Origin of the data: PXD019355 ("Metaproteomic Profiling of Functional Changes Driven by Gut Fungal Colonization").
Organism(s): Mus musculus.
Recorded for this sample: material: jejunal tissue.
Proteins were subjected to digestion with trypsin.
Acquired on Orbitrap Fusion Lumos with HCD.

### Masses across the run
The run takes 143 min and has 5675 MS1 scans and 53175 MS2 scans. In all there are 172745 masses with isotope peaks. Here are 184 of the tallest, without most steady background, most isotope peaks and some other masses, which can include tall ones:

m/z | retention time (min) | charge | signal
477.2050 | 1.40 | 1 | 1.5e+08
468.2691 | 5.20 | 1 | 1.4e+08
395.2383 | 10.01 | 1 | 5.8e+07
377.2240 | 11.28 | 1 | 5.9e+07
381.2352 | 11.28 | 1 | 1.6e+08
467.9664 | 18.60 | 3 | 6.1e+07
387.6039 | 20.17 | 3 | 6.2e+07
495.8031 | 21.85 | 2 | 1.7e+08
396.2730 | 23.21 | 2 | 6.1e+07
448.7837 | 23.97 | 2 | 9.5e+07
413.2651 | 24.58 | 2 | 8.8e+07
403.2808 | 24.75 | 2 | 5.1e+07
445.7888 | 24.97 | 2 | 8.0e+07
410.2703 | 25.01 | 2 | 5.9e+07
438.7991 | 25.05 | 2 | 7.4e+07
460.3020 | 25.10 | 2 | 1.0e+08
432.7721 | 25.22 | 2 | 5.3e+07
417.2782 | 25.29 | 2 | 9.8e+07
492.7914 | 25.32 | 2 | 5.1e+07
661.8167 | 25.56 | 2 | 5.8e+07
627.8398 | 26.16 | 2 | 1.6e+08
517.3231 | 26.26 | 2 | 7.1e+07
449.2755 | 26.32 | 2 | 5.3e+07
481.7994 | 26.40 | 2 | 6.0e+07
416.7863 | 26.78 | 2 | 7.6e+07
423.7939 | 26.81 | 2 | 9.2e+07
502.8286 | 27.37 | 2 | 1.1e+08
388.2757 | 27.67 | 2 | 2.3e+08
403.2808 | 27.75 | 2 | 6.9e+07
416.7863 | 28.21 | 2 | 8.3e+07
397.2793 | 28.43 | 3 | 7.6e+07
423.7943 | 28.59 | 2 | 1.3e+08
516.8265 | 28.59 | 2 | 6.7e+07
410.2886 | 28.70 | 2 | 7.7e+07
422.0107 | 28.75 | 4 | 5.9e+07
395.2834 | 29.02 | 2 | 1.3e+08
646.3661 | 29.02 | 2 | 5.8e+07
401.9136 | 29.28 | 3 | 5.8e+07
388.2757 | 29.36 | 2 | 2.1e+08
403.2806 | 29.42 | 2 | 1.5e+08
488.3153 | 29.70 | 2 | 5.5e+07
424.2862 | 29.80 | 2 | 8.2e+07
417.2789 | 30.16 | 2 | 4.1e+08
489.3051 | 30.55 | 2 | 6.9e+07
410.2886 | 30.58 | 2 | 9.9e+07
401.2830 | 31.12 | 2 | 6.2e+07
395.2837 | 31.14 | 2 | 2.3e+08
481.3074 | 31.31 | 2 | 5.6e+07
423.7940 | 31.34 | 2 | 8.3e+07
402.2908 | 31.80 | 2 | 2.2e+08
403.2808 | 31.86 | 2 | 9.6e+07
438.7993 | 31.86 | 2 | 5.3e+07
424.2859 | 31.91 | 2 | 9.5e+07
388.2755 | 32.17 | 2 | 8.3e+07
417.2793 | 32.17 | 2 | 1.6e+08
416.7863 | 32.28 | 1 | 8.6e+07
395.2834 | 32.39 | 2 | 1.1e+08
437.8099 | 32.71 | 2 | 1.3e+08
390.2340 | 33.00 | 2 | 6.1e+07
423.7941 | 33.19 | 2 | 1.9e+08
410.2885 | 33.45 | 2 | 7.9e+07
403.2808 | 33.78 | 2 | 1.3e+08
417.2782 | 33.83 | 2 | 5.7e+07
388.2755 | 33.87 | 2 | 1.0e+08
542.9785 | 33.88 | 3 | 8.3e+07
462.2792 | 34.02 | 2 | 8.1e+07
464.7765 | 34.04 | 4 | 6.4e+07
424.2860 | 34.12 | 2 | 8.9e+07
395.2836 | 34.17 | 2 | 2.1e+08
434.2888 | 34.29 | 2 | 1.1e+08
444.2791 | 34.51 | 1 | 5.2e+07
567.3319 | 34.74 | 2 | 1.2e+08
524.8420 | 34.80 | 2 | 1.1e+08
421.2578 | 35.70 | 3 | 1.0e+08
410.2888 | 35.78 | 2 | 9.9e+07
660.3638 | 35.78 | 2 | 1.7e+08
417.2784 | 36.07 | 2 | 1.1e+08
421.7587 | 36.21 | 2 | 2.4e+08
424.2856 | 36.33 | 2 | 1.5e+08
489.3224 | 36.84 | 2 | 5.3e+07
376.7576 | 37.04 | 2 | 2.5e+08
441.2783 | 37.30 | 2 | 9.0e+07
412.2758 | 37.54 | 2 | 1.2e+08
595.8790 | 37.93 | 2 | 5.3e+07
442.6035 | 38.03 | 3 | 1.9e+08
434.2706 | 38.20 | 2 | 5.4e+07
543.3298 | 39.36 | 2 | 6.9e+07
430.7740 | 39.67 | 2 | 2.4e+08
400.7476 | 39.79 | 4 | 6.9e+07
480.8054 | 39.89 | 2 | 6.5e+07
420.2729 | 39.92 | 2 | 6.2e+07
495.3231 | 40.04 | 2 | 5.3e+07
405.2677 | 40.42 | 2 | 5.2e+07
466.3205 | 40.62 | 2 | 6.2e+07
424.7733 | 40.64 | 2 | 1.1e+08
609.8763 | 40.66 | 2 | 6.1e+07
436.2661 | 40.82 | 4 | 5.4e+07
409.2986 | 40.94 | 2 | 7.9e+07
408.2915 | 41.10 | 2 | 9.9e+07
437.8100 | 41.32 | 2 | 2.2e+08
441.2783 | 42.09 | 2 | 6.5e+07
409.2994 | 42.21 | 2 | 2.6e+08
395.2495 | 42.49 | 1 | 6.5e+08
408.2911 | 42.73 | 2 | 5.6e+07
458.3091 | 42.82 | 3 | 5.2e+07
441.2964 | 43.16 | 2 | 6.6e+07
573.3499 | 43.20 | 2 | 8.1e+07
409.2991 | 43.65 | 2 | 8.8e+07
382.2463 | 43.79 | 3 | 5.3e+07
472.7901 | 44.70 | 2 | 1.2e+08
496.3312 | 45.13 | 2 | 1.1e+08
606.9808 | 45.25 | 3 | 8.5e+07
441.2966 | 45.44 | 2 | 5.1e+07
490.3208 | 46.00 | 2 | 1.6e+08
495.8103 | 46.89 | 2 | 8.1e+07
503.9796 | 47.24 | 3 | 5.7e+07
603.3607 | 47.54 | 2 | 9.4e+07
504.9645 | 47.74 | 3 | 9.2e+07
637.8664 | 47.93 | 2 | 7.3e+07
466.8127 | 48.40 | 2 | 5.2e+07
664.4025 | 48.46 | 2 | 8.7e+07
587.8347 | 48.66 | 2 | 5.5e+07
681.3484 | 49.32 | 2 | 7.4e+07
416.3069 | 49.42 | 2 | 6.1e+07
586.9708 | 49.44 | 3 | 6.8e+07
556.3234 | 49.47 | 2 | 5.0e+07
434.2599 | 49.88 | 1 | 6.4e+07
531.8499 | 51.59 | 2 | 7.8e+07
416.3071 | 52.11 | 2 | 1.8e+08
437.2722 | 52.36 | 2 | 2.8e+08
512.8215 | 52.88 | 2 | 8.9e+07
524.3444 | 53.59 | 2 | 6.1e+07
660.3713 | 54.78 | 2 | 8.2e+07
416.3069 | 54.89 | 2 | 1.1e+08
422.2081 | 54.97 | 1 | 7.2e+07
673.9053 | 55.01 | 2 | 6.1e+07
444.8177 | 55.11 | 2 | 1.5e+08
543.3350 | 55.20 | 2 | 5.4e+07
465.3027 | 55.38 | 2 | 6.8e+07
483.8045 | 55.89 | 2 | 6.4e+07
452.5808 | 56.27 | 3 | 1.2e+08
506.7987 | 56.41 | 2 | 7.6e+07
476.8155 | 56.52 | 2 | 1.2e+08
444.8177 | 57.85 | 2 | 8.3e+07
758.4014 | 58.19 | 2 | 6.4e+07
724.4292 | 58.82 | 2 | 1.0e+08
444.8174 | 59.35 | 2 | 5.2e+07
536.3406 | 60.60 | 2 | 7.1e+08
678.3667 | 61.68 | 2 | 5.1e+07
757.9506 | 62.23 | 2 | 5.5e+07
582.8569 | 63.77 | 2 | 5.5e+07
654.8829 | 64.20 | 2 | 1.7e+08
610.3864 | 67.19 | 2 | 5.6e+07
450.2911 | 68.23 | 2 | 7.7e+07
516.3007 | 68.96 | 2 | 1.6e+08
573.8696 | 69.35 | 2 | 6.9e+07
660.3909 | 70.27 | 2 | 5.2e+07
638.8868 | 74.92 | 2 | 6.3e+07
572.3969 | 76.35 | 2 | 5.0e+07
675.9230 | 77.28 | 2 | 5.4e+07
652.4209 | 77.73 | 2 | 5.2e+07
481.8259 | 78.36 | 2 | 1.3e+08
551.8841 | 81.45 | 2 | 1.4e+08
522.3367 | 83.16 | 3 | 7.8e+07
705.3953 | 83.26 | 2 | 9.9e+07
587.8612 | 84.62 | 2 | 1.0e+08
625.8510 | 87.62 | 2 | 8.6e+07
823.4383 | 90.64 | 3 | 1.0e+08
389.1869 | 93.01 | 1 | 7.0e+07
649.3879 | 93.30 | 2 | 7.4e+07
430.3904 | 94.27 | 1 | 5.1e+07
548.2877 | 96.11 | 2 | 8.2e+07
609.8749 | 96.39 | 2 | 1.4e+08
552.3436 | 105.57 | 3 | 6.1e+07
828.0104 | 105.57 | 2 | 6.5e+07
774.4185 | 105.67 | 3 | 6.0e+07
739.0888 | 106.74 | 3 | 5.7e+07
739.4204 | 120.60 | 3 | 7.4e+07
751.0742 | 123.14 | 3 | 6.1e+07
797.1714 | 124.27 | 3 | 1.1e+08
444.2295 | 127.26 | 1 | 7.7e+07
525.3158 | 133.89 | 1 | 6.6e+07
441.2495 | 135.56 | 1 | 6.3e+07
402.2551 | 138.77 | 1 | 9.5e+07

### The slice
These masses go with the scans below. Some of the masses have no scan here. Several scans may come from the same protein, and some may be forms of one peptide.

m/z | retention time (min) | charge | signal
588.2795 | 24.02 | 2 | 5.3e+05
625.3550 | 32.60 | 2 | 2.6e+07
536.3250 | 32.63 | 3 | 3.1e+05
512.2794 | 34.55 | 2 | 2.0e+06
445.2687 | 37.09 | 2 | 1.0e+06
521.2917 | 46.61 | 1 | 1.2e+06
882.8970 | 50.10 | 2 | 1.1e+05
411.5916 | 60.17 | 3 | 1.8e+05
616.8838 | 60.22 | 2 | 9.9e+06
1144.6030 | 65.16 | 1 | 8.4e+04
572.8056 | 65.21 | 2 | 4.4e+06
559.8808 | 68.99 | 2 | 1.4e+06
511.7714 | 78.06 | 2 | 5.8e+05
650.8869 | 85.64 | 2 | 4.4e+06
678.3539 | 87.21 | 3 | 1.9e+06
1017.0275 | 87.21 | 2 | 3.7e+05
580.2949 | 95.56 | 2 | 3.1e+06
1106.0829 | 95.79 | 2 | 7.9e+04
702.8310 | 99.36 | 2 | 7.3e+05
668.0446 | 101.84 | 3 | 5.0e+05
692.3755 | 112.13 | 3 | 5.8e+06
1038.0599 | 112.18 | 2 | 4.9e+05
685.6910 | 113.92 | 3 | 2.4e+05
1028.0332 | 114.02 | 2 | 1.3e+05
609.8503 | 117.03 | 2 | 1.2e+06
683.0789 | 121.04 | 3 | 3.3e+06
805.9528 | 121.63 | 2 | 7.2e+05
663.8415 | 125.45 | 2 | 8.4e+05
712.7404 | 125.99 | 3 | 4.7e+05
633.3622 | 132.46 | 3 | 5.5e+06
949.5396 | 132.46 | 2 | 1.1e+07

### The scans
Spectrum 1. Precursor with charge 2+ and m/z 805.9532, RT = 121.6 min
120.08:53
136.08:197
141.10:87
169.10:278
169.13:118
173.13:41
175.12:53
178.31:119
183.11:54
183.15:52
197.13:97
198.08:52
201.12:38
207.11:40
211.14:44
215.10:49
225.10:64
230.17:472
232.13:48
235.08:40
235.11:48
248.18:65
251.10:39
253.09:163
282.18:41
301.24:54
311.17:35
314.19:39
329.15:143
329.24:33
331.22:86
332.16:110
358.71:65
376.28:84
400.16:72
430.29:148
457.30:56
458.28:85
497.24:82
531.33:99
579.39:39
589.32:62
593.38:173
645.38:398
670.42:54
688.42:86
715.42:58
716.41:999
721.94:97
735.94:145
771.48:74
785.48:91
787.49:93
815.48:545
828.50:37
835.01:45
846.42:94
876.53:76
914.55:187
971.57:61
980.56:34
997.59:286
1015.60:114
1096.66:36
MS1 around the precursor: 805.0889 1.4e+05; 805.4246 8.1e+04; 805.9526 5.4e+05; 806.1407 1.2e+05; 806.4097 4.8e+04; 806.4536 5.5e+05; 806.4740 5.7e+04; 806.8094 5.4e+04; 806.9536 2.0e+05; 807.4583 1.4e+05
Rank 1: (tmt)-TVTNAVVTVPAYF
ID confidence: firm, 99%
Other possibilities: nothing close
Source protein: Heat shock cognate 71 kDa protein (Hspa8, P63017)
Peak identities: F immonium at 120.08 | Y immonium at 136.08 | internal PA-CO at 141.10 | internal PA at 169.10 | internal VP-CO at 169.13 | internal VT-CO at 173.13 | internal VT-H2O at 183.11 | internal VP at 197.13 | internal VT at 201.12 | internal AY-CO at 207.11 | tag ion at 230.17 | internal AY at 235.11 | y2 at 329.15 | b1 at 331.22 | internal PAY at 332.16 | b2 at 430.29 | y4 at 497.24 | b3 at 531.33 | b4 at 645.38 | a5 at 688.42 | b5 at 716.41 | a6 at 787.49 | b6 at 815.48 | b7 at 914.55 | b8-H2O at 997.59 | b8 at 1015.60 | b9-H2O at 1096.66

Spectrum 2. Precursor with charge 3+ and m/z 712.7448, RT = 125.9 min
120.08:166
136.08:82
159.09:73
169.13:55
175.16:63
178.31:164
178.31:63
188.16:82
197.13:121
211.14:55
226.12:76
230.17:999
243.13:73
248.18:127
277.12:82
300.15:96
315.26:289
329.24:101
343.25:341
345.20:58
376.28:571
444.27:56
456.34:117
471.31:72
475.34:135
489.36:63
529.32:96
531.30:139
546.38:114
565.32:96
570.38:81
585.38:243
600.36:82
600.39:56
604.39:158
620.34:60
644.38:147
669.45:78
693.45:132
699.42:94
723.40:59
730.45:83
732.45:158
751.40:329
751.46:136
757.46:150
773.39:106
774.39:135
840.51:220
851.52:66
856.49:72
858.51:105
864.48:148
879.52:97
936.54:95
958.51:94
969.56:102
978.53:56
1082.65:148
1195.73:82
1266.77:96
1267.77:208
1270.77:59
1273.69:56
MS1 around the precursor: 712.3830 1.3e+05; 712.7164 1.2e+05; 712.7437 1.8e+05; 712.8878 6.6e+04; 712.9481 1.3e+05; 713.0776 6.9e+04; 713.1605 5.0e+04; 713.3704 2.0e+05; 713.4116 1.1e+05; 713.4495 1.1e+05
Rank 1: (tmt)-DVSILTIEDGIFEVK(tmt)
ID confidence: firm, 99%
Other possibilities: nothing close
Source protein: Heat shock cognate 71 kDa protein (Hspa8, P63017) (or a close relative)
Peak identities: F immonium at 120.08 | tag ion at 230.17 | b1 at 345.20 | y1 at 376.28 | b2 at 444.27 | y2 at 475.34 | b3 at 531.30 | y3 at 604.39 | b4 at 644.38 | y4 at 751.46 | b5 at 757.46 | b6-H2O at 840.51 | b6 at 858.51

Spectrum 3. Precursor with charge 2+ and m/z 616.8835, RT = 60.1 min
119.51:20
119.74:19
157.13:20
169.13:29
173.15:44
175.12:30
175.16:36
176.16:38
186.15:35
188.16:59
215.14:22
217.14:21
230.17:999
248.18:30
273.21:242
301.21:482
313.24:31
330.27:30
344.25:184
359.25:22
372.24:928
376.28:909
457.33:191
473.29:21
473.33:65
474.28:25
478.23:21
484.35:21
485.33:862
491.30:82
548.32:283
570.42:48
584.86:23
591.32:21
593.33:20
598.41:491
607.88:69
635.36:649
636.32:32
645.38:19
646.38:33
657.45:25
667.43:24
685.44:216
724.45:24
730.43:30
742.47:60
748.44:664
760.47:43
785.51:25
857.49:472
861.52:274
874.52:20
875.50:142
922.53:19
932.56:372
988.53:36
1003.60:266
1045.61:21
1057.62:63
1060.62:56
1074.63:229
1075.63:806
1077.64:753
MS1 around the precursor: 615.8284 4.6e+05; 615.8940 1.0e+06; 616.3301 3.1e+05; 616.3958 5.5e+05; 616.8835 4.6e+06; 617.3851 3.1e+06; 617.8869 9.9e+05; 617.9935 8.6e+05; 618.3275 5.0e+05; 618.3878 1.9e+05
Rank 1: (tmt)-AAILSGDK(tmt)
ID confidence: firm, 99%
Other possibilities: nothing close
Source protein: Heat shock cognate 71 kDa protein (Hspa8, P63017)
Peak identities: tag ion at 230.17 | a1 at 273.21 | b1 at 301.21 | a2 at 344.25 | y1-NH3 at 359.25 | b2 at 372.24 | y1 at 376.28 | a3 at 457.33 | y2-H2O at 473.29 | y2-NH3 at 474.28 | b3 at 485.33 | y2 at 491.30 | y3 at 548.32 | a4 at 570.42 | b4 at 598.41 | parent-H2O++ at 607.88 | y4 at 635.36 | a5 at 657.45 | b5-H2O at 667.43 | b5 at 685.44 | b6-H2O at 724.45 | y5-H2O at 730.43 | b6 at 742.47 | y5 at 748.44 | b7 at 857.49 | y6 at 861.52 | y7 at 932.56

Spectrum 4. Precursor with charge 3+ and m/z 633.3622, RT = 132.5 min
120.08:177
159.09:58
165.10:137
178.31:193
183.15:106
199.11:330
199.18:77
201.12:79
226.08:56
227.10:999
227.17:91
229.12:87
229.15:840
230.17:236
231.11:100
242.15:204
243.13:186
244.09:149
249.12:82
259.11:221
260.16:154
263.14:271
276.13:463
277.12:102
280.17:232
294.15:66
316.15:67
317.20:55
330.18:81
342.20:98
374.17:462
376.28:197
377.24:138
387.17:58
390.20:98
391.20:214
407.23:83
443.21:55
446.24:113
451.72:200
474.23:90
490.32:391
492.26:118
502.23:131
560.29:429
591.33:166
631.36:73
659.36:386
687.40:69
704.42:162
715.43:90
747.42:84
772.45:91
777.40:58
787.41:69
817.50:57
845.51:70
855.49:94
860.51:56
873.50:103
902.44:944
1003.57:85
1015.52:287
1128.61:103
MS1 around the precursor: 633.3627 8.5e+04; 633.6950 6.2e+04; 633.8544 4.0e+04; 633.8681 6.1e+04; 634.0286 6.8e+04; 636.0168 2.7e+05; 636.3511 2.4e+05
Rank 1: (tmt)-SENVQDLLLLDVTPL
ID confidence: firm, 99%
Other possibilities: nothing close
Source protein: Heat shock cognate 71 kDa protein (Hspa8, P63017) (or a close relative)
Peak identities: y2 at 229.15 | tag ion at 230.17 | internal DVT at 316.15 | b1 at 317.20 | internal DLL at 342.20 | b2 at 446.24 | b3 at 560.29 | a4 at 631.36 | b4 at 659.36 | b5 at 787.41 | b6 at 902.44 | b7 at 1015.52 | b8 at 1128.61

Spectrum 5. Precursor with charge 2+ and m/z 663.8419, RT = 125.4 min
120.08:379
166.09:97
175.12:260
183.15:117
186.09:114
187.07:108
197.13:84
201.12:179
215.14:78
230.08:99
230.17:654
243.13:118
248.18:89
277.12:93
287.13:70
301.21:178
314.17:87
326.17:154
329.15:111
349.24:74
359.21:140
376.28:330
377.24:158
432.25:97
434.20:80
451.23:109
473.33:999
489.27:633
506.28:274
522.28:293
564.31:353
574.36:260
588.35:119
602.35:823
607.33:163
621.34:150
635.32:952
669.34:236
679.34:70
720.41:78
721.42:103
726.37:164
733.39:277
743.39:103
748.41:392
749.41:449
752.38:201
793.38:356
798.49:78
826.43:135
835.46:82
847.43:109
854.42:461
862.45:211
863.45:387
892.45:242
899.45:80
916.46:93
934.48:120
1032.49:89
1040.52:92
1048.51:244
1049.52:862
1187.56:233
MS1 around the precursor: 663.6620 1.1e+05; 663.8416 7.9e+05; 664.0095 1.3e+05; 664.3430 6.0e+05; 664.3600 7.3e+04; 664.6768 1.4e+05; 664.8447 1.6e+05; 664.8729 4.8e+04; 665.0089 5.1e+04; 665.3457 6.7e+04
Rank 1: (tmt)-FEELNADLF
ID confidence: firm, 99%
Other possibilities: nothing close
Source protein: Heat shock cognate 71 kDa protein (Hspa8, P63017) (or a close relative)
Peak identities: F immonium at 120.08 | y1 at 166.09 | tag ion at 230.17 | a1 at 349.24 | b1 at 377.24 | b2 at 506.28 | a3 at 607.33 | b3 at 635.32 | a4 at 720.41 | b4 at 748.41 | b5 at 862.45 | b6-NH3 at 916.46 | b7 at 1048.51

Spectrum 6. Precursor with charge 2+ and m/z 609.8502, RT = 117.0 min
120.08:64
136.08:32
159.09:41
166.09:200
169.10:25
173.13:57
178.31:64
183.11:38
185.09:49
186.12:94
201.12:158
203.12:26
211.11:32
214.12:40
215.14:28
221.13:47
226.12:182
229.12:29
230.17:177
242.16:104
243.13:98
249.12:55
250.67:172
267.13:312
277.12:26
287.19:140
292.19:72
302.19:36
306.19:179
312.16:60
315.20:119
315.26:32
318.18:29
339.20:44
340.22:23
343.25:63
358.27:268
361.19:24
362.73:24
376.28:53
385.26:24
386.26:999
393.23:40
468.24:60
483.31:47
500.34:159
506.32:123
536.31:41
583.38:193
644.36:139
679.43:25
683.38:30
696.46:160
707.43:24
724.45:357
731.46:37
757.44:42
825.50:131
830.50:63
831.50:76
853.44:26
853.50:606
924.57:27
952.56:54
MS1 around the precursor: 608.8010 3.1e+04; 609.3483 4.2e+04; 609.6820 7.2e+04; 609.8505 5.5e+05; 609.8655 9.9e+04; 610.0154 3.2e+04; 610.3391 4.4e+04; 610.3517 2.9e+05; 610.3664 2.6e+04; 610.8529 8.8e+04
Rank 1: (tmt)-GVPQIEVTF
ID confidence: firm, 99%
Other possibilities: nothing close
Source protein: Heat shock cognate 71 kDa protein (Hspa8, P63017) (or a close relative)
Peak identities: F immonium at 120.08 | y1 at 166.09 | internal VT-CO at 173.13 | internal VT-H2O at 183.11 | internal VT at 201.12 | internal EV-H2O at 211.11 | internal IE-CO at 215.14 | internal PQ at 226.12 | internal EV at 229.12 | tag ion at 230.17 | internal IE at 243.13 | y2-H2O at 249.12 | y2 at 267.13 | b1 at 287.19 | internal PQI at 339.20 | a2 at 358.27 | b2 at 386.26 | internal PQIE at 468.24 | b3 at 483.31 | a5 at 696.46 | b5-NH3 at 707.43 | b5 at 724.45 | a6 at 825.50 | b6 at 853.50 | a7 at 924.57 | b7 at 952.56

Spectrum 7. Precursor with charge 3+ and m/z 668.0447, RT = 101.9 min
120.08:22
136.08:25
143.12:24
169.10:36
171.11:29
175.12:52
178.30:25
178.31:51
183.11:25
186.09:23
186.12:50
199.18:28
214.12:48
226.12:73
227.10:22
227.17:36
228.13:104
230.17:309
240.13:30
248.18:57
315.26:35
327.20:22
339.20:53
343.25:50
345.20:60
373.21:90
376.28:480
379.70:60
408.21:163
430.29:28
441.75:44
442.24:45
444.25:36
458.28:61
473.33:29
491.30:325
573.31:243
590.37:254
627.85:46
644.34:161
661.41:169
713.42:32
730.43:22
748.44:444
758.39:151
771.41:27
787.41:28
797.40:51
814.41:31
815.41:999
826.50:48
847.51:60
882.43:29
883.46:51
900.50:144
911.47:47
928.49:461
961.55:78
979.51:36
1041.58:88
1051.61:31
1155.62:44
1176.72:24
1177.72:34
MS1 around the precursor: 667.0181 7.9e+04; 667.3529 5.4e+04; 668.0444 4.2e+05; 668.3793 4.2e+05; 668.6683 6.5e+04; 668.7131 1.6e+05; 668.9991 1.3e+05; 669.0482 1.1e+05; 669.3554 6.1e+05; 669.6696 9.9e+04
Rank 1: (tmt)-DIDANGILNVSAVDK(tmt)
ID confidence: firm, 99%
Other possibilities: nothing close
Source protein: Heat shock cognate 71 kDa protein (Hspa8, P63017)
Peak identities: internal GI-CO at 143.12 | internal GI at 171.11 | internal AN at 186.09 | internal NV-CO at 186.12 | internal IL-CO at 199.18 | internal NV at 214.12 | internal IL at 227.17 | internal LN at 228.13 | tag ion at 230.17 | internal LNV at 327.20 | b1 at 345.20 | y1 at 376.28 | a2 at 430.29 | b2 at 458.28 | y2 at 491.30 | b3 at 573.31 | y3 at 590.37 | b4 at 644.34 | y4 at 661.41 | y5-H2O at 730.43 | y5 at 748.44 | b5 at 758.39 | a6 at 787.41 | b6-H2O at 797.40 | b6 at 815.41 | y6 at 847.51 | a7 at 900.50 | b7-NH3 at 911.47 | b7 at 928.49 | y7 at 961.55 | b8 at 1041.58 | b9 at 1155.62

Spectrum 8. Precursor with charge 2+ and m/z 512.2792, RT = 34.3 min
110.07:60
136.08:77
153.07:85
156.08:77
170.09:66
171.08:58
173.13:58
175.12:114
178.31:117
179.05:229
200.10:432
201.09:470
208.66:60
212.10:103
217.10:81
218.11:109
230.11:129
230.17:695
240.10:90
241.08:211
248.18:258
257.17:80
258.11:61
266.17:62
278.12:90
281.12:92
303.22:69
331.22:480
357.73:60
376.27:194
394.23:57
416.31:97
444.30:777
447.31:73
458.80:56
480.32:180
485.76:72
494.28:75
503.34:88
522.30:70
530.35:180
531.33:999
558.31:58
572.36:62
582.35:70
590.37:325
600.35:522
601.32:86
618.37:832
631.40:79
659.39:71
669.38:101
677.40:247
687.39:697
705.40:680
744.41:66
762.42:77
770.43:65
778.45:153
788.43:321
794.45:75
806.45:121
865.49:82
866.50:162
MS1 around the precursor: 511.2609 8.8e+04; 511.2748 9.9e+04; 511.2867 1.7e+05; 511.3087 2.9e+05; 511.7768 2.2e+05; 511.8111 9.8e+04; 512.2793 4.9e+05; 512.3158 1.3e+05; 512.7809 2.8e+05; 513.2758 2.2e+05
Rank 1: (tmt)-TLSSSTQA
ID confidence: firm, 99%
Other possibilities: nothing close
Source protein: Heat shock cognate 71 kDa protein (Hspa8, P63017) (or a close relative)
Peak identities: y2-H2O at 200.10 | y2-NH3 at 201.09 | internal TQ-H2O at 212.10 | y2 at 218.11 | internal TQ at 230.11 | tag ion at 230.17 | a1 at 303.22 | b1 at 331.22 | a2 at 416.31 | b2 at 444.30 | a3 at 503.34 | b3 at 531.33 | a4 at 590.37 | b4-H2O at 600.35 | b4 at 618.37 | a5 at 677.40 | b5-H2O at 687.39 | b5 at 705.40 | a6 at 778.45 | b6-H2O at 788.43 | b6 at 806.45

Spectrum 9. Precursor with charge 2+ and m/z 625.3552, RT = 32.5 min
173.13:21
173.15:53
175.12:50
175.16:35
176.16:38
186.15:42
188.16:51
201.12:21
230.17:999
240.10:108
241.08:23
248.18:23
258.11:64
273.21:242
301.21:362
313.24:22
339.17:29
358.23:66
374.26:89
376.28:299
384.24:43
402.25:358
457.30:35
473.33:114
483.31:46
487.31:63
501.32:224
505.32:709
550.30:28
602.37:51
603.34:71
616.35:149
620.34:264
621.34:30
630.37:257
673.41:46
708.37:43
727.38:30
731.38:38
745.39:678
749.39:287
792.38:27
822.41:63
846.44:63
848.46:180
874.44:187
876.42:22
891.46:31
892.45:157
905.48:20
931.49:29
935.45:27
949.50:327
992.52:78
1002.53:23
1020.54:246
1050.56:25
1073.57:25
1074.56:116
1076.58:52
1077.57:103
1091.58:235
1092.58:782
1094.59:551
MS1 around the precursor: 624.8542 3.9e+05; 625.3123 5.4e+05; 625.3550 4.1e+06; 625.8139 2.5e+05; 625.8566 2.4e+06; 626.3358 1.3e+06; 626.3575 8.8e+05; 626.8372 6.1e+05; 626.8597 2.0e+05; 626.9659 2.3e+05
Rank 1: (tmt)-ATVEDEK(tmt)
ID confidence: firm, 99%
Other possibilities: nothing close
Source protein: Heat shock cognate 71 kDa protein (Hspa8, P63017)
Peak identities: internal TV-CO at 173.13 | internal TV at 201.12 | tag ion at 230.17 | a1 at 273.21 | b1 at 301.21 | a2 at 374.26 | y1 at 376.28 | b2-H2O at 384.24 | b2 at 402.25 | a3 at 473.33 | b3-H2O at 483.31 | y2-H2O at 487.31 | b3 at 501.32 | y2 at 505.32 | a4 at 602.37 | parent-H2O++ at 616.35 | y3 at 620.34 | b4 at 630.37 | b5-H2O at 727.38 | y4-H2O at 731.38 | b5 at 745.39 | y4 at 749.39 | a6 at 846.44 | y5 at 848.46 | b6 at 874.44 | y6-H2O at 931.49 | y6 at 949.50

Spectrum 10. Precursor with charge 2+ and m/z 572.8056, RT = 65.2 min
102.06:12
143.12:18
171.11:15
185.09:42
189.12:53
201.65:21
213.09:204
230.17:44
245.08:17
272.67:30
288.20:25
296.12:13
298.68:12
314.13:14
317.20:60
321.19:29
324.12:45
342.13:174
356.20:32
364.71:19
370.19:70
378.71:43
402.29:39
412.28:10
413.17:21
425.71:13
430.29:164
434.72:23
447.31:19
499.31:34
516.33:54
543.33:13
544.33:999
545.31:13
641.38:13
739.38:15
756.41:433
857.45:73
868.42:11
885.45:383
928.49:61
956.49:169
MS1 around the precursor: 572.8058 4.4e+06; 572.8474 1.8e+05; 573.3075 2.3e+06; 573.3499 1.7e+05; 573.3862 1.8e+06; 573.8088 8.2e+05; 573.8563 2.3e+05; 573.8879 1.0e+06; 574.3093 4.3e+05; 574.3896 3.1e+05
Rank 1: (tmt)-SINPDEAVA
ID confidence: firm, 99%
Other possibilities: nothing close
Source protein: Heat shock cognate 71 kDa protein (Hspa8, P63017) (or a close relative)
Peak identities: E immonium at 102.06 | y2-H2O at 171.11 | internal PD-CO at 185.09 | y2 at 189.12 | internal PD at 213.09 | tag ion at 230.17 | internal DE at 245.08 | b1 at 317.20 | internal PDE-H2O at 324.12 | internal PDE at 342.13 | a2 at 402.29 | b2-H2O at 412.28 | internal PDEA at 413.17 | b2 at 430.29 | a3 at 516.33 | b3 at 544.33 | b4 at 641.38 | b5-NH3 at 739.38 | b5 at 756.41 | a6 at 857.45 | b6-NH3 at 868.42 | b6 at 885.45 | a7 at 928.49 | b7 at 956.49

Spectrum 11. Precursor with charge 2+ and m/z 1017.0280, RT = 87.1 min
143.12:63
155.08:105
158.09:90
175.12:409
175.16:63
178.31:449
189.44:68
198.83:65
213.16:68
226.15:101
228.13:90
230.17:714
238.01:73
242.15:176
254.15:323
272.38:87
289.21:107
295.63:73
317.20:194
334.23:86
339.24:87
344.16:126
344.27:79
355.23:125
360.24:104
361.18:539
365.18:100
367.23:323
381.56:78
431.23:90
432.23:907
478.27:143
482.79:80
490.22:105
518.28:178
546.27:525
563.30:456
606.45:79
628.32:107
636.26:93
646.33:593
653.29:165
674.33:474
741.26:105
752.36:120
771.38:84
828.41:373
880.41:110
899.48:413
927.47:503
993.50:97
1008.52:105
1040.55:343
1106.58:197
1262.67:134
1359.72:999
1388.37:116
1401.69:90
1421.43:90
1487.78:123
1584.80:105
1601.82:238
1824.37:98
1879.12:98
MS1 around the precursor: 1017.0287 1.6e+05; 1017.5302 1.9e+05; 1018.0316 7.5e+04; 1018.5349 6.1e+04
Rank 1: (tmt)-SDNQPGVLIQVYEGER
ID confidence: firm, 99%
Other possibilities: nothing close
Source protein: Heat shock cognate 71 kDa protein (Hspa8, P63017) (or a close relative)
Peak identities: internal PG at 155.08 | y1-NH3 at 158.09 | y1 at 175.12 | internal VL at 213.16 | internal QV at 228.13 | tag ion at 230.17 | internal IQ at 242.15 | internal PGV at 254.15 | a1 at 289.21 | b1 at 317.20 | y3-NH3 at 344.16 | internal LIQ at 355.23 | y3 at 361.18 | internal PGVL at 367.23 | b2 at 432.23 | y4 at 490.22 | a3 at 518.28 | b3 at 546.27 | y5-NH3 at 636.26 | a4 at 646.33 | y5 at 653.29 | b4 at 674.33 | y6 at 752.36 | b5 at 771.38 | b6 at 828.41 | y7 at 880.41 | a7 at 899.48 | b7 at 927.47 | y8 at 993.50 | parent-NH3++ at 1008.52 | b8 at 1040.55 | y9 at 1106.58 | y11 at 1262.67 | y12 at 1359.72 | y13 at 1487.78 | y14-NH3 at 1584.80 | y14 at 1601.82

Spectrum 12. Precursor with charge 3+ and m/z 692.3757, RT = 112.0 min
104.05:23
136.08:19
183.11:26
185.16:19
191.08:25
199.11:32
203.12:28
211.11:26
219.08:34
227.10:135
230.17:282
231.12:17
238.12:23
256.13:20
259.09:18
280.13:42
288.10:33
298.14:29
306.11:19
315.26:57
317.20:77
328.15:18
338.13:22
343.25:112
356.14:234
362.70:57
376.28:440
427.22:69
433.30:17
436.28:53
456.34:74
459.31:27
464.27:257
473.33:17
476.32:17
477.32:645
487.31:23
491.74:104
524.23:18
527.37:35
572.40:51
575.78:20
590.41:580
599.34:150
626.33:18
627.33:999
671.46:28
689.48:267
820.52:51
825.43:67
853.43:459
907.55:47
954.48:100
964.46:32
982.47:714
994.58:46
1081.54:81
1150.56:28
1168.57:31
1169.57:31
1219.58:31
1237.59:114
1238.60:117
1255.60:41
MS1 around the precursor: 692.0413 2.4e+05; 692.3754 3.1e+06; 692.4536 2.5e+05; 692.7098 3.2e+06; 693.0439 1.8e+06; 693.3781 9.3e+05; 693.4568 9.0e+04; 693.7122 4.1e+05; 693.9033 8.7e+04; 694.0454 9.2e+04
Rank 1: (tmt)-SFYPEEVSSMVLTK(tmt)
ID confidence: firm, 99%
Other possibilities: nothing close
Source protein: Heat shock cognate 71 kDa protein (Hspa8, P63017)
Peak identities: M immonium at 104.05 | Y immonium at 136.08 | internal SM-CO at 191.08 | internal PE-CO at 199.11 | internal MV-CO at 203.12 | internal SM at 219.08 | internal PE at 227.10 | tag ion at 230.17 | internal MV at 231.12 | internal EE at 259.09 | internal SSM-H2O at 288.10 | internal SSM at 306.11 | b1 at 317.20 | internal PEE-H2O at 338.13 | internal PEE at 356.14 | y1 at 376.28 | a2 at 436.28 | y2-H2O at 459.31 | b2 at 464.27 | y2 at 477.32 | y3-H2O at 572.40 | y3 at 590.41 | a3 at 599.34 | b3 at 627.33 | y4-H2O at 671.46 | y4 at 689.48 | y5 at 820.52 | a5 at 825.43 | b5 at 853.43 | y6 at 907.55 | a6 at 954.48 | b6-H2O at 964.46 | b6 at 982.47 | y7 at 994.58 | b7 at 1081.54 | b8-H2O at 1150.56 | b8 at 1168.57 | b8 13C at 1169.57 | b9-H2O at 1237.59 | b9-H2O 13C at 1238.60 | b9 at 1255.60

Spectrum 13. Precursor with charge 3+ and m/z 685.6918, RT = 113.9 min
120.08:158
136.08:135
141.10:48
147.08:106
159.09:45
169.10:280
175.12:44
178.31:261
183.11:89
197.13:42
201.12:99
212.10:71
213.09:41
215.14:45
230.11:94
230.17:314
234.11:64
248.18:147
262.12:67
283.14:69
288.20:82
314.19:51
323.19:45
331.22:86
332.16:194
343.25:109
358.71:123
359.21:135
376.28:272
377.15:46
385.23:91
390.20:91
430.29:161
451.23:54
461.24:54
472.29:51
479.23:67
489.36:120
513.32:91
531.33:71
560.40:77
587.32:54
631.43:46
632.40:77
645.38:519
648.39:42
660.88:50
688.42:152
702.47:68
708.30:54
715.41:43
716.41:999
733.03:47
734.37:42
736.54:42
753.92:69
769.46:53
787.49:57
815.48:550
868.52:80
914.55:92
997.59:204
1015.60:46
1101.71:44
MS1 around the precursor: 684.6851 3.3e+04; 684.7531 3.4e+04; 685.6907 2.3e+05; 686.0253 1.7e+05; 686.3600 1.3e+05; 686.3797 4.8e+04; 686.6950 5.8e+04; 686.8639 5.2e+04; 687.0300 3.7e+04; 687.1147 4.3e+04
Against scan 1, the neutral mass is about 444.16 Da heavier. The peaks in common include that scan's b1, b2, b3, b4, b5, b6, b7 and b8.
Rank 1: (tmt)-TVTNAVVTVPAYFNDSQ
ID confidence: firm, 99%
Other possibilities: nothing close
Source protein: Heat shock cognate 71 kDa protein (Hspa8, P63017)
Peak identities: F immonium at 120.08 | Y immonium at 136.08 | internal PA-CO at 141.10 | y1 at 147.08 | internal PA at 169.10 | internal VT-H2O at 183.11 | internal VP at 197.13 | internal VT at 201.12 | tag ion at 230.17 | y2 at 234.11 | internal FN at 262.12 | b1 at 331.22 | internal PAY at 332.16 | internal FND at 377.15 | b2 at 430.29 | internal PAYF at 479.23 | b3-H2O at 513.32 | b3 at 531.33 | b4 at 645.38 | a5 at 688.42 | internal PAYFND at 708.30 | b5 at 716.41 | a6 at 787.49 | b6 at 815.48 | b7 at 914.55 | b8-H2O at 997.59 | b8 at 1015.60

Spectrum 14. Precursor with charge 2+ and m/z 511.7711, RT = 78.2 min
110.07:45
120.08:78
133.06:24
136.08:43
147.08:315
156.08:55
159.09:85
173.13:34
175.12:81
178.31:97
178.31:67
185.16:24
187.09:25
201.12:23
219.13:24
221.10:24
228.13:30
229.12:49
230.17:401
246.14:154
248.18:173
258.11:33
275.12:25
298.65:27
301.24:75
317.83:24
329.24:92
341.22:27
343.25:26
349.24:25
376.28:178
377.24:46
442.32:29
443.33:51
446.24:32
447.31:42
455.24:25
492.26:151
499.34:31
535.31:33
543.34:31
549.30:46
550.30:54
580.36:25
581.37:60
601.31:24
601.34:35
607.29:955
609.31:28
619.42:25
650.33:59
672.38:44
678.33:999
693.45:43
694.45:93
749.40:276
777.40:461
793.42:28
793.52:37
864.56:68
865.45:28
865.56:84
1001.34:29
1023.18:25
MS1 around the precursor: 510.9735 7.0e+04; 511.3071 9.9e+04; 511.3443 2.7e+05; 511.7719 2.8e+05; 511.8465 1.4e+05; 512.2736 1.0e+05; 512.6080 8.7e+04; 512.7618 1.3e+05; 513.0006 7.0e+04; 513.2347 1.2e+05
Rank 1: (tmt)-FDDAVVQ
ID confidence: firm, 98%
Other possibilities: nothing close
Source protein: Heat shock cognate 71 kDa protein (Hspa8, P63017)
Peak identities: F immonium at 120.08 | y1 at 147.08 | y2-H2O at 228.13 | y2-NH3 at 229.12 | tag ion at 230.17 | y2 at 246.14 | a1 at 349.24 | b1 at 377.24 | b2 at 492.26 | b3 at 607.29 | a4 at 650.33 | b4 at 678.33 | a5 at 749.40 | b5 at 777.40

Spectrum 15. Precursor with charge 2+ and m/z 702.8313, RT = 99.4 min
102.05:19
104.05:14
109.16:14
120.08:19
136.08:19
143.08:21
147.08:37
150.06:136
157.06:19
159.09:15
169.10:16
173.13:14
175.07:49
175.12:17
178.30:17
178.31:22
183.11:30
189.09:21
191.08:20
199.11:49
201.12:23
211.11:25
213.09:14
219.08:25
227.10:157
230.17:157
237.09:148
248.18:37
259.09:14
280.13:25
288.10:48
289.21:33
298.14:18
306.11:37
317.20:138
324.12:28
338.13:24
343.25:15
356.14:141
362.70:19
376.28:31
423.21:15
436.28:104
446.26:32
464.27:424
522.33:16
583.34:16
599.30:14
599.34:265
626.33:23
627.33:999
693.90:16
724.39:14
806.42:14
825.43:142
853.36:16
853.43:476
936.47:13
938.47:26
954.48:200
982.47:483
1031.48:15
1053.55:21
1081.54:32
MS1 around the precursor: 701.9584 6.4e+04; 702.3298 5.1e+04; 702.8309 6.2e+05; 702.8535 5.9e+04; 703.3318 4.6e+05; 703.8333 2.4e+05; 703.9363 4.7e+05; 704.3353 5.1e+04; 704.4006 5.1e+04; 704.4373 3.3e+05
Relative to scan 12, this peptide measures about 670.46 Da lighter. Shared peaks include that scan's b1, b2, b3, b5, b6 and b7. Moved by the same mass: scan 12's y5 to 150.06 (y1 here), y6 to 237.09 (y2 here), y7 to 324.12 (y3 here).
Rank 1: (tmt)-SFYPEEVSSM
ID confidence: firm, 99%
Other possibilities: nothing close
Source protein: Heat shock cognate 71 kDa protein (Hspa8, P63017)
Peak identities: E immonium at 102.05 | M immonium at 104.05 | F immonium at 120.08 | Y immonium at 136.08 | internal SS-CO at 147.08 | y1 at 150.06 | internal SS-H2O at 157.06 | internal SS at 175.07 | internal PE-CO at 199.11 | y2-H2O at 219.08 | internal PE at 227.10 | tag ion at 230.17 | y2 at 237.09 | internal EE at 259.09 | a1 at 289.21 | y3-H2O at 306.11 | b1 at 317.20 | y3 at 324.12 | internal PEE-H2O at 338.13 | internal PEE at 356.14 | a2 at 436.28 | b2-H2O at 446.26 | b2 at 464.27 | a3 at 599.34 | b3 at 627.33 | b4 at 724.39 | a5 at 825.43 | b5 at 853.43 | a6 at 954.48 | b6 at 982.47 | a7 at 1053.55 | b7 at 1081.54

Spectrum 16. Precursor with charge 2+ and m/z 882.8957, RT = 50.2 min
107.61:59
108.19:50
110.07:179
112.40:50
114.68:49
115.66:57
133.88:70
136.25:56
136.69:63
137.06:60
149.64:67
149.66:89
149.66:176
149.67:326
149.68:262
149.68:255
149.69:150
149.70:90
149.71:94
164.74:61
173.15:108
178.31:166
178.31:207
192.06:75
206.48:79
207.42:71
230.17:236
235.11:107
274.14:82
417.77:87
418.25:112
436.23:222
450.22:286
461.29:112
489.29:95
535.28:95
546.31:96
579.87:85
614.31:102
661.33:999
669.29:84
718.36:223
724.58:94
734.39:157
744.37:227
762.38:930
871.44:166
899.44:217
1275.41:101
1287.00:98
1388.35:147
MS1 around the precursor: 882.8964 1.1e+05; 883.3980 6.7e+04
Rank 1: (tmt)-STAGDTHLGGEDFDN
ID confidence: firm, 99%
Other possibilities: nothing close
Source protein: Heat shock cognate 71 kDa protein (Hspa8, P63017) (or a close relative)
Peak identities: H immonium at 110.07 | tag ion at 230.17 | b2 at 418.25 | b7++ at 450.22 | a3 at 461.29 | b3 at 489.29 | b9++ at 535.28 | b4 at 546.31 | b5 at 661.33 | a6 at 734.39 | b6-H2O at 744.37 | b6 at 762.38 | a7 at 871.44 | b7 at 899.44

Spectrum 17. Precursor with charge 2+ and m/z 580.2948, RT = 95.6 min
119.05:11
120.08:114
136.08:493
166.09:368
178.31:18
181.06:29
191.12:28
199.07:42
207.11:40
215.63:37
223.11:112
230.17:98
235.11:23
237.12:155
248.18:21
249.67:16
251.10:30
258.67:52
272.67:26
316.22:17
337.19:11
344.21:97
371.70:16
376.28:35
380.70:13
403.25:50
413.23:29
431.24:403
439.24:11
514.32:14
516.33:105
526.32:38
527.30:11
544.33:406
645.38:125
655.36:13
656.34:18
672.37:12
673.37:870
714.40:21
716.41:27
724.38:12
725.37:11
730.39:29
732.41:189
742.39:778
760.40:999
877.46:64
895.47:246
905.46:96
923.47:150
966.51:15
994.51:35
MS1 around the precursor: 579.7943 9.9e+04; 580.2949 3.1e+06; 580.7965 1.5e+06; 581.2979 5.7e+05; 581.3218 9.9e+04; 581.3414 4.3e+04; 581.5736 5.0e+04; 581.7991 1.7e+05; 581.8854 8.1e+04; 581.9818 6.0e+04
Rank 1: (tmt)-NSLESYAF
ID confidence: firm, 99%
Other possibilities: nothing close
Source protein: Heat shock cognate 71 kDa protein (Hspa8, P63017)
Peak identities: F immonium at 120.08 | Y immonium at 136.08 | y1 at 166.09 | internal YA-CO at 207.11 | internal SY-CO at 223.11 | tag ion at 230.17 | internal YA at 235.11 | y2 at 237.12 | internal SY at 251.10 | a1 at 316.22 | b1 at 344.21 | a2 at 403.25 | b2-H2O at 413.23 | b2 at 431.24 | a3 at 516.33 | b3-H2O at 526.32 | b3-NH3 at 527.30 | b3 at 544.33 | a4 at 645.38 | b4-H2O at 655.36 | b4-NH3 at 656.34 | b4 at 673.37 | a5 at 732.41 | b5-H2O at 742.39 | b5 at 760.40 | a6 at 895.47 | b6-H2O at 905.46 | b6 at 923.47 | a7 at 966.51 | b7 at 994.51

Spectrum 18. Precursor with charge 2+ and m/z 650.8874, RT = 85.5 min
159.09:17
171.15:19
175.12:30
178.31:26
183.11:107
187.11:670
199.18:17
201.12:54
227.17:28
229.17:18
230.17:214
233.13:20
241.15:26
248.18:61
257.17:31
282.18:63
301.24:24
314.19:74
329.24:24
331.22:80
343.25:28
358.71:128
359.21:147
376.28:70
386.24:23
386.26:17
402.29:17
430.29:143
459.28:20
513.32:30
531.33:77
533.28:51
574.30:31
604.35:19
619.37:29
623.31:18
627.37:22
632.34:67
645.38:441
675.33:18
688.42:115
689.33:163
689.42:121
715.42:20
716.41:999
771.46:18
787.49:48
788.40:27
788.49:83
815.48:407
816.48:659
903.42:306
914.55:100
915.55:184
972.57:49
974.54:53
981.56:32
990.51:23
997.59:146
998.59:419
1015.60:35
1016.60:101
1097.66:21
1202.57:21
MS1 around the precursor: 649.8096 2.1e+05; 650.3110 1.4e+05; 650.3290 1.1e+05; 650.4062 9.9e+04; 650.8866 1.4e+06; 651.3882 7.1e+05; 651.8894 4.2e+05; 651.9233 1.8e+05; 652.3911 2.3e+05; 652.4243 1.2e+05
Against scan 1, this peptide measures about 310.13 Da lighter. Shared peaks include that scan's b1, b2, b3, b4, b5, b6, b7 and b8. Moved by the same mass: scan 1's y4 to 187.11 (y2 here).
Rank 1: (tmt)-TVTNAVVTVPA
ID confidence: firm, 99%
Other possibilities: nothing close
Source protein: Heat shock cognate 71 kDa protein (Hspa8, P63017)
Peak identities: internal VT-H2O at 183.11 | y2 at 187.11 | internal VT at 201.12 | tag ion at 230.17 | b1 at 331.22 | a2 at 402.29 | b2 at 430.29 | b3-H2O at 513.32 | b3 at 531.33 | b4-H2O at 627.37 | b4 at 645.38 | a5 at 688.42 | b5 at 716.41 | a6 at 787.49 | b6 at 815.48 | b7 at 914.55 | b8-H2O at 997.59 | b8 at 1015.60

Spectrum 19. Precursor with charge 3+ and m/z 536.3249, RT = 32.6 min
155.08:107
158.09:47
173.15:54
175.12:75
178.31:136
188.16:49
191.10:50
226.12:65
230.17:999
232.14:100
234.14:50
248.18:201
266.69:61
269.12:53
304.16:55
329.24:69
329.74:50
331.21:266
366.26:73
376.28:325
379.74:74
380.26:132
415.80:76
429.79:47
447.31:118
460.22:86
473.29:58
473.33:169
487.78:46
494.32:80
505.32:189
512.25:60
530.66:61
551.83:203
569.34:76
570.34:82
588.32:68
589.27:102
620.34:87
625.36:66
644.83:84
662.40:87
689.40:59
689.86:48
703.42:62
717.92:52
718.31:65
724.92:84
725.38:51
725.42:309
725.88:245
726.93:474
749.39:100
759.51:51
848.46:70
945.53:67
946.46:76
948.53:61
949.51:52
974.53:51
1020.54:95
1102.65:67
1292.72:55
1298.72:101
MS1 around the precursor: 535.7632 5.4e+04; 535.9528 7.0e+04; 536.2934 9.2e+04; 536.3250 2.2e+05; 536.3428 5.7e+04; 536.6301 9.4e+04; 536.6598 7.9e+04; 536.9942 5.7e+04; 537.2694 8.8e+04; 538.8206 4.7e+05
Compared with scan 9, this peptide measures about 357.26 Da heavier. Shared peaks include scan 9's y1, y2, y3, y4, y5 and y6. Shifted by that mass: scan 9's b2 to 759.51 (b3 here), b5 to 1102.65 (b6 here).
Rank 1: (tmt)-K(tmt)ATVEDEK(tmt)
ID confidence: firm, 99%
Other possibilities: nothing close
Source protein: Heat shock cognate 71 kDa protein (Hspa8, P63017)
Peak identities: tag ion at 230.17 | b2++ at 329.74 | y1 at 376.28 | b3++ at 380.26 | b4++ at 429.79 | b5++ at 494.32 | y2 at 505.32 | b6++ at 551.83 | y3 at 620.34 | y4 at 749.39 | b3 at 759.51 | y5 at 848.46 | y6 at 949.51 | y7 at 1020.54 | b6 at 1102.65

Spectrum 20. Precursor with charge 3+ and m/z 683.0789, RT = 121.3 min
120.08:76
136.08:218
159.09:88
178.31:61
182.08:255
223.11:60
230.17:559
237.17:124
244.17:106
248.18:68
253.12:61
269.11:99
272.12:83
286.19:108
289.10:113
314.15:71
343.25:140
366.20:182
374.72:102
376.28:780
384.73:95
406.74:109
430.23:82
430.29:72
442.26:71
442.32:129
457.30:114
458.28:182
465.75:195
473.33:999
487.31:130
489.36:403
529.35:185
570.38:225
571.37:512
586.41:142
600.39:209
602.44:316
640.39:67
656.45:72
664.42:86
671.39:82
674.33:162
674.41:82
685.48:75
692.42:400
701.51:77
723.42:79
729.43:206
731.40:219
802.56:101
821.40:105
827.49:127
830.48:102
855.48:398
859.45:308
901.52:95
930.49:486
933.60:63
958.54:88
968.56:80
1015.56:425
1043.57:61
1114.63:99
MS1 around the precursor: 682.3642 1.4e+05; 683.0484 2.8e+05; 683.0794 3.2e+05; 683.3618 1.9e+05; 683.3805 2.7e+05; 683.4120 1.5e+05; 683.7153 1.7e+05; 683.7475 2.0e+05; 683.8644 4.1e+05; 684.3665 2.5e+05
Rank 1: (tmt)-SLGLETAGGVMTVLIK(tmt)
ID confidence: tentative, 50%
Other possibilities: (tmt)-SLGIETAGGVMTVLIK(tmt) - tentative, 50%
Source protein: Heat shock cognate 71 kDa protein (Hspa8, P63017) (or a close relative)
Peak identities under the best match: tag ion at 230.17 | y1 at 376.28 | b2 at 430.29 | b3 at 487.31 | y2 at 489.36 | b4 at 600.39 | y3 at 602.44 | y4 at 701.51 | b5 at 729.43 | y5 at 802.56 | b6 at 830.48 | b7 at 901.52 | y6 at 933.60 | b8 at 958.54 | b9 at 1015.56 | b10 at 1114.63

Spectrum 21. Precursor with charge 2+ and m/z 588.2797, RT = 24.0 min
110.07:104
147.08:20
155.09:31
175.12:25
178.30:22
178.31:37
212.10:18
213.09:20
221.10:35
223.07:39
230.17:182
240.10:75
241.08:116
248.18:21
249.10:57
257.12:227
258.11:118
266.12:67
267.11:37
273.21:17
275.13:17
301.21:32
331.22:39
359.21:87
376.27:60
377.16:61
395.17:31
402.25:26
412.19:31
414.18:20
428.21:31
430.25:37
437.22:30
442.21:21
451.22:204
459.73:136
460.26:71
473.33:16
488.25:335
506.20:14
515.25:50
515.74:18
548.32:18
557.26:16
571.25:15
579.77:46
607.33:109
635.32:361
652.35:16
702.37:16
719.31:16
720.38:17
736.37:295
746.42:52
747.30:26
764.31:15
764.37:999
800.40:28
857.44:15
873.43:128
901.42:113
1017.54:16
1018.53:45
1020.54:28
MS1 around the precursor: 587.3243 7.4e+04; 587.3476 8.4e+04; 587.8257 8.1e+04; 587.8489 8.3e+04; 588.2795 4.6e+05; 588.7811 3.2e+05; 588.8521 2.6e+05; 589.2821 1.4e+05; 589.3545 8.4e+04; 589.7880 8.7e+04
Rank 1: (tmt)-EEFEHQQ
ID confidence: firm, 98%
Other possibilities: nothing close
Source protein: Heat shock cognate 71 kDa protein (Hspa8, P63017)
Peak identities: H immonium at 110.07 | y1 at 147.08 | tag ion at 230.17 | internal EH-H2O at 249.10 | y2-H2O at 257.12 | y2-NH3 at 258.11 | internal HQ at 266.12 | internal EH at 267.11 | y2 at 275.13 | a1 at 331.22 | b1 at 359.21 | y3-NH3 at 395.17 | y3 at 412.19 | internal FEH at 414.18 | b5-H2O++ at 442.21 | b5++ at 451.22 | a2 at 460.26 | b2 at 488.25 | b6++ at 515.25 | parent-NH3++ at 579.77 | a3 at 607.33 | b3 at 635.32 | a4 at 736.37 | b4 at 764.37 | a5 at 873.43 | b5 at 901.42

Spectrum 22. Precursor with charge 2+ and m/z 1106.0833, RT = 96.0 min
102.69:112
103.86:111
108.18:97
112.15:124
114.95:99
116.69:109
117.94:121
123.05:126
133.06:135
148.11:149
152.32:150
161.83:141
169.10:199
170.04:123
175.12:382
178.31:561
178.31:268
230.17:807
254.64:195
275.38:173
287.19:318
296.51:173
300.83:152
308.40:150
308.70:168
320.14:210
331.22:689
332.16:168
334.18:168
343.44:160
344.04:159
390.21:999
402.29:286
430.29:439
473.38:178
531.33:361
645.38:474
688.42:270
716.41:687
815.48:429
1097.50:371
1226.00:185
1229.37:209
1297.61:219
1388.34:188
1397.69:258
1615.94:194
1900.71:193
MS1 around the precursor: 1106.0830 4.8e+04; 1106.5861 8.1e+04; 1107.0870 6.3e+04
Relative to scan 13, the neutral mass is about 156.10 Da heavier. Shared peaks include scan 13's b1, b2, b3, b4, b5 and b6. Moved by the same mass: scan 13's y2 to 390.21 (y3 here).
Rank 1: (tmt)-TVTNAVVTVPAYFNDSQR
ID confidence: firm, 99%
Other possibilities: nothing close
Source protein: Heat shock cognate 71 kDa protein (Hspa8, P63017)
Peak identities: internal PA at 169.10 | y1 at 175.12 | tag ion at 230.17 | b1 at 331.22 | internal PAY at 332.16 | y3 at 390.21 | a2 at 402.29 | b2 at 430.29 | b3 at 531.33 | b4 at 645.38 | a5 at 688.42 | b5 at 716.41 | b6 at 815.48 | y9 at 1097.50 | y11 at 1297.61

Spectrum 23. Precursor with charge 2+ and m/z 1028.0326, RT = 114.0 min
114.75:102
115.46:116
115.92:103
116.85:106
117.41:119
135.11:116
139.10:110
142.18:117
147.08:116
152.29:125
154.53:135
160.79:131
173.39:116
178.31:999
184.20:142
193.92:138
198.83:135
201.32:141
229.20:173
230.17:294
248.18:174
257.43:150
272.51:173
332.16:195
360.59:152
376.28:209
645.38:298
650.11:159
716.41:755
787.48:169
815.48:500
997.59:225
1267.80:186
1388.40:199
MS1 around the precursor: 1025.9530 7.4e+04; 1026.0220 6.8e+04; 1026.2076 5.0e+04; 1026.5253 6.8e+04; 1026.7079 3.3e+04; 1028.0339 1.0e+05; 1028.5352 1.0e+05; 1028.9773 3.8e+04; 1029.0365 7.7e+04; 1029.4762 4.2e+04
The same neutral mass as scan 13, at another charge and at about the same time. The peaks in common include that scan's b4, b5, b6 and y1.
Rank 1: (tmt)-TVTNAVVTVPAYFNDSQ
ID confidence: fair, 80%
Other possibilities: nothing close
Source protein: Heat shock cognate 71 kDa protein (Hspa8, P63017), if the peptide is right
Peak identities: y1 at 147.08 | tag ion at 230.17 | internal PAY at 332.16 | b4 at 645.38 | b5 at 716.41 | a6 at 787.48 | b6 at 815.48 | b8-H2O at 997.59

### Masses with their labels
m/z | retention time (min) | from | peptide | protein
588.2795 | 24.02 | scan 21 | (tmt)-EEFEHQQ | Hspa8
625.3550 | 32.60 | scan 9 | (tmt)-ATVEDEK(tmt) | Hspa8
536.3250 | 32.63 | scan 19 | (tmt)-K(tmt)ATVEDEK(tmt) | Hspa8
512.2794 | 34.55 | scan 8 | (tmt)-TLSSSTQA | Hspa8 (or a close relative)
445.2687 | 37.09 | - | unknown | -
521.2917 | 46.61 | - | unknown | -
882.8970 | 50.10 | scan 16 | (tmt)-STAGDTHLGGEDFDN | Hspa8 (or a close relative)
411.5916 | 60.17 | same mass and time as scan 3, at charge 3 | (tmt)-AAILSGDK(tmt) | Hspa8
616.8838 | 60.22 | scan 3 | (tmt)-AAILSGDK(tmt) | Hspa8
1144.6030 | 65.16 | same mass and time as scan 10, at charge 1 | (tmt)-SINPDEAVA | Hspa8 (or a close relative)
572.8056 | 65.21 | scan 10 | (tmt)-SINPDEAVA | Hspa8 (or a close relative)
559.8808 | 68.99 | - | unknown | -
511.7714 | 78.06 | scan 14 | (tmt)-FDDAVVQ | Hspa8
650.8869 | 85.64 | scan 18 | (tmt)-TVTNAVVTVPA | Hspa8
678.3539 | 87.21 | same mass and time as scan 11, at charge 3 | (tmt)-SDNQPGVLIQVYEGER | Hspa8 (or a close relative)
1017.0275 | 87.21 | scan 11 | (tmt)-SDNQPGVLIQVYEGER | Hspa8 (or a close relative)
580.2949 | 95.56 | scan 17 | (tmt)-NSLESYAF | Hspa8
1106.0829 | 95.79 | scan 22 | (tmt)-TVTNAVVTVPAYFNDSQR | Hspa8
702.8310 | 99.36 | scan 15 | (tmt)-SFYPEEVSSM | Hspa8
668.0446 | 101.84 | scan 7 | (tmt)-DIDANGILNVSAVDK(tmt) | Hspa8
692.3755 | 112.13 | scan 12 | (tmt)-SFYPEEVSSMVLTK(tmt) | Hspa8
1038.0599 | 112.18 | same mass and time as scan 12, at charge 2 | (tmt)-SFYPEEVSSMVLTK(tmt) | Hspa8
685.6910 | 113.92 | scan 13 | (tmt)-TVTNAVVTVPAYFNDSQ | Hspa8
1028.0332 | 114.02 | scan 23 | (tmt)-TVTNAVVTVPAYFNDSQ (uncertain) | Hspa8, if the peptide is right
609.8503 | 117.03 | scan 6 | (tmt)-GVPQIEVTF | Hspa8 (or a close relative)
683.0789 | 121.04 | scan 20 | (tmt)-SLGLETAGGVMTVLIK(tmt) (I or L uncertain) | Hspa8 (or a close relative)
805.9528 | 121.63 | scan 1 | (tmt)-TVTNAVVTVPAYF | Hspa8
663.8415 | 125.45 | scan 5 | (tmt)-FEELNADLF | Hspa8 (or a close relative)
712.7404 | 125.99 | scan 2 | (tmt)-DVSILTIEDGIFEVK(tmt) | Hspa8 (or a close relative)
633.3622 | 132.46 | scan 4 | (tmt)-SENVQDLLLLDVTPL | Hspa8 (or a close relative)
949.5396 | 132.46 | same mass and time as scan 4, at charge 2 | (tmt)-SENVQDLLLLDVTPL | Hspa8 (or a close relative)

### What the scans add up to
- Scans 1, 2, 3, 4, 5, 6, 7, 8, 9, 10, 11, 12, 13, 14, 15, 16, 17, 18, 19, 20, 21 and 22: 22 peptides of Heat shock cognate 71 kDa protein (Hspa8, P63017). These scans cover residues 78-84, 113-126, 138-155, 206-235, 273-280, 302-310, 362-370, 377-415, 432-447, 470-493, 540-547, 550-557 and 590-596 of its 646 residues. 9 of the peptides could also come from a close relative. Scan 23 may belong here too.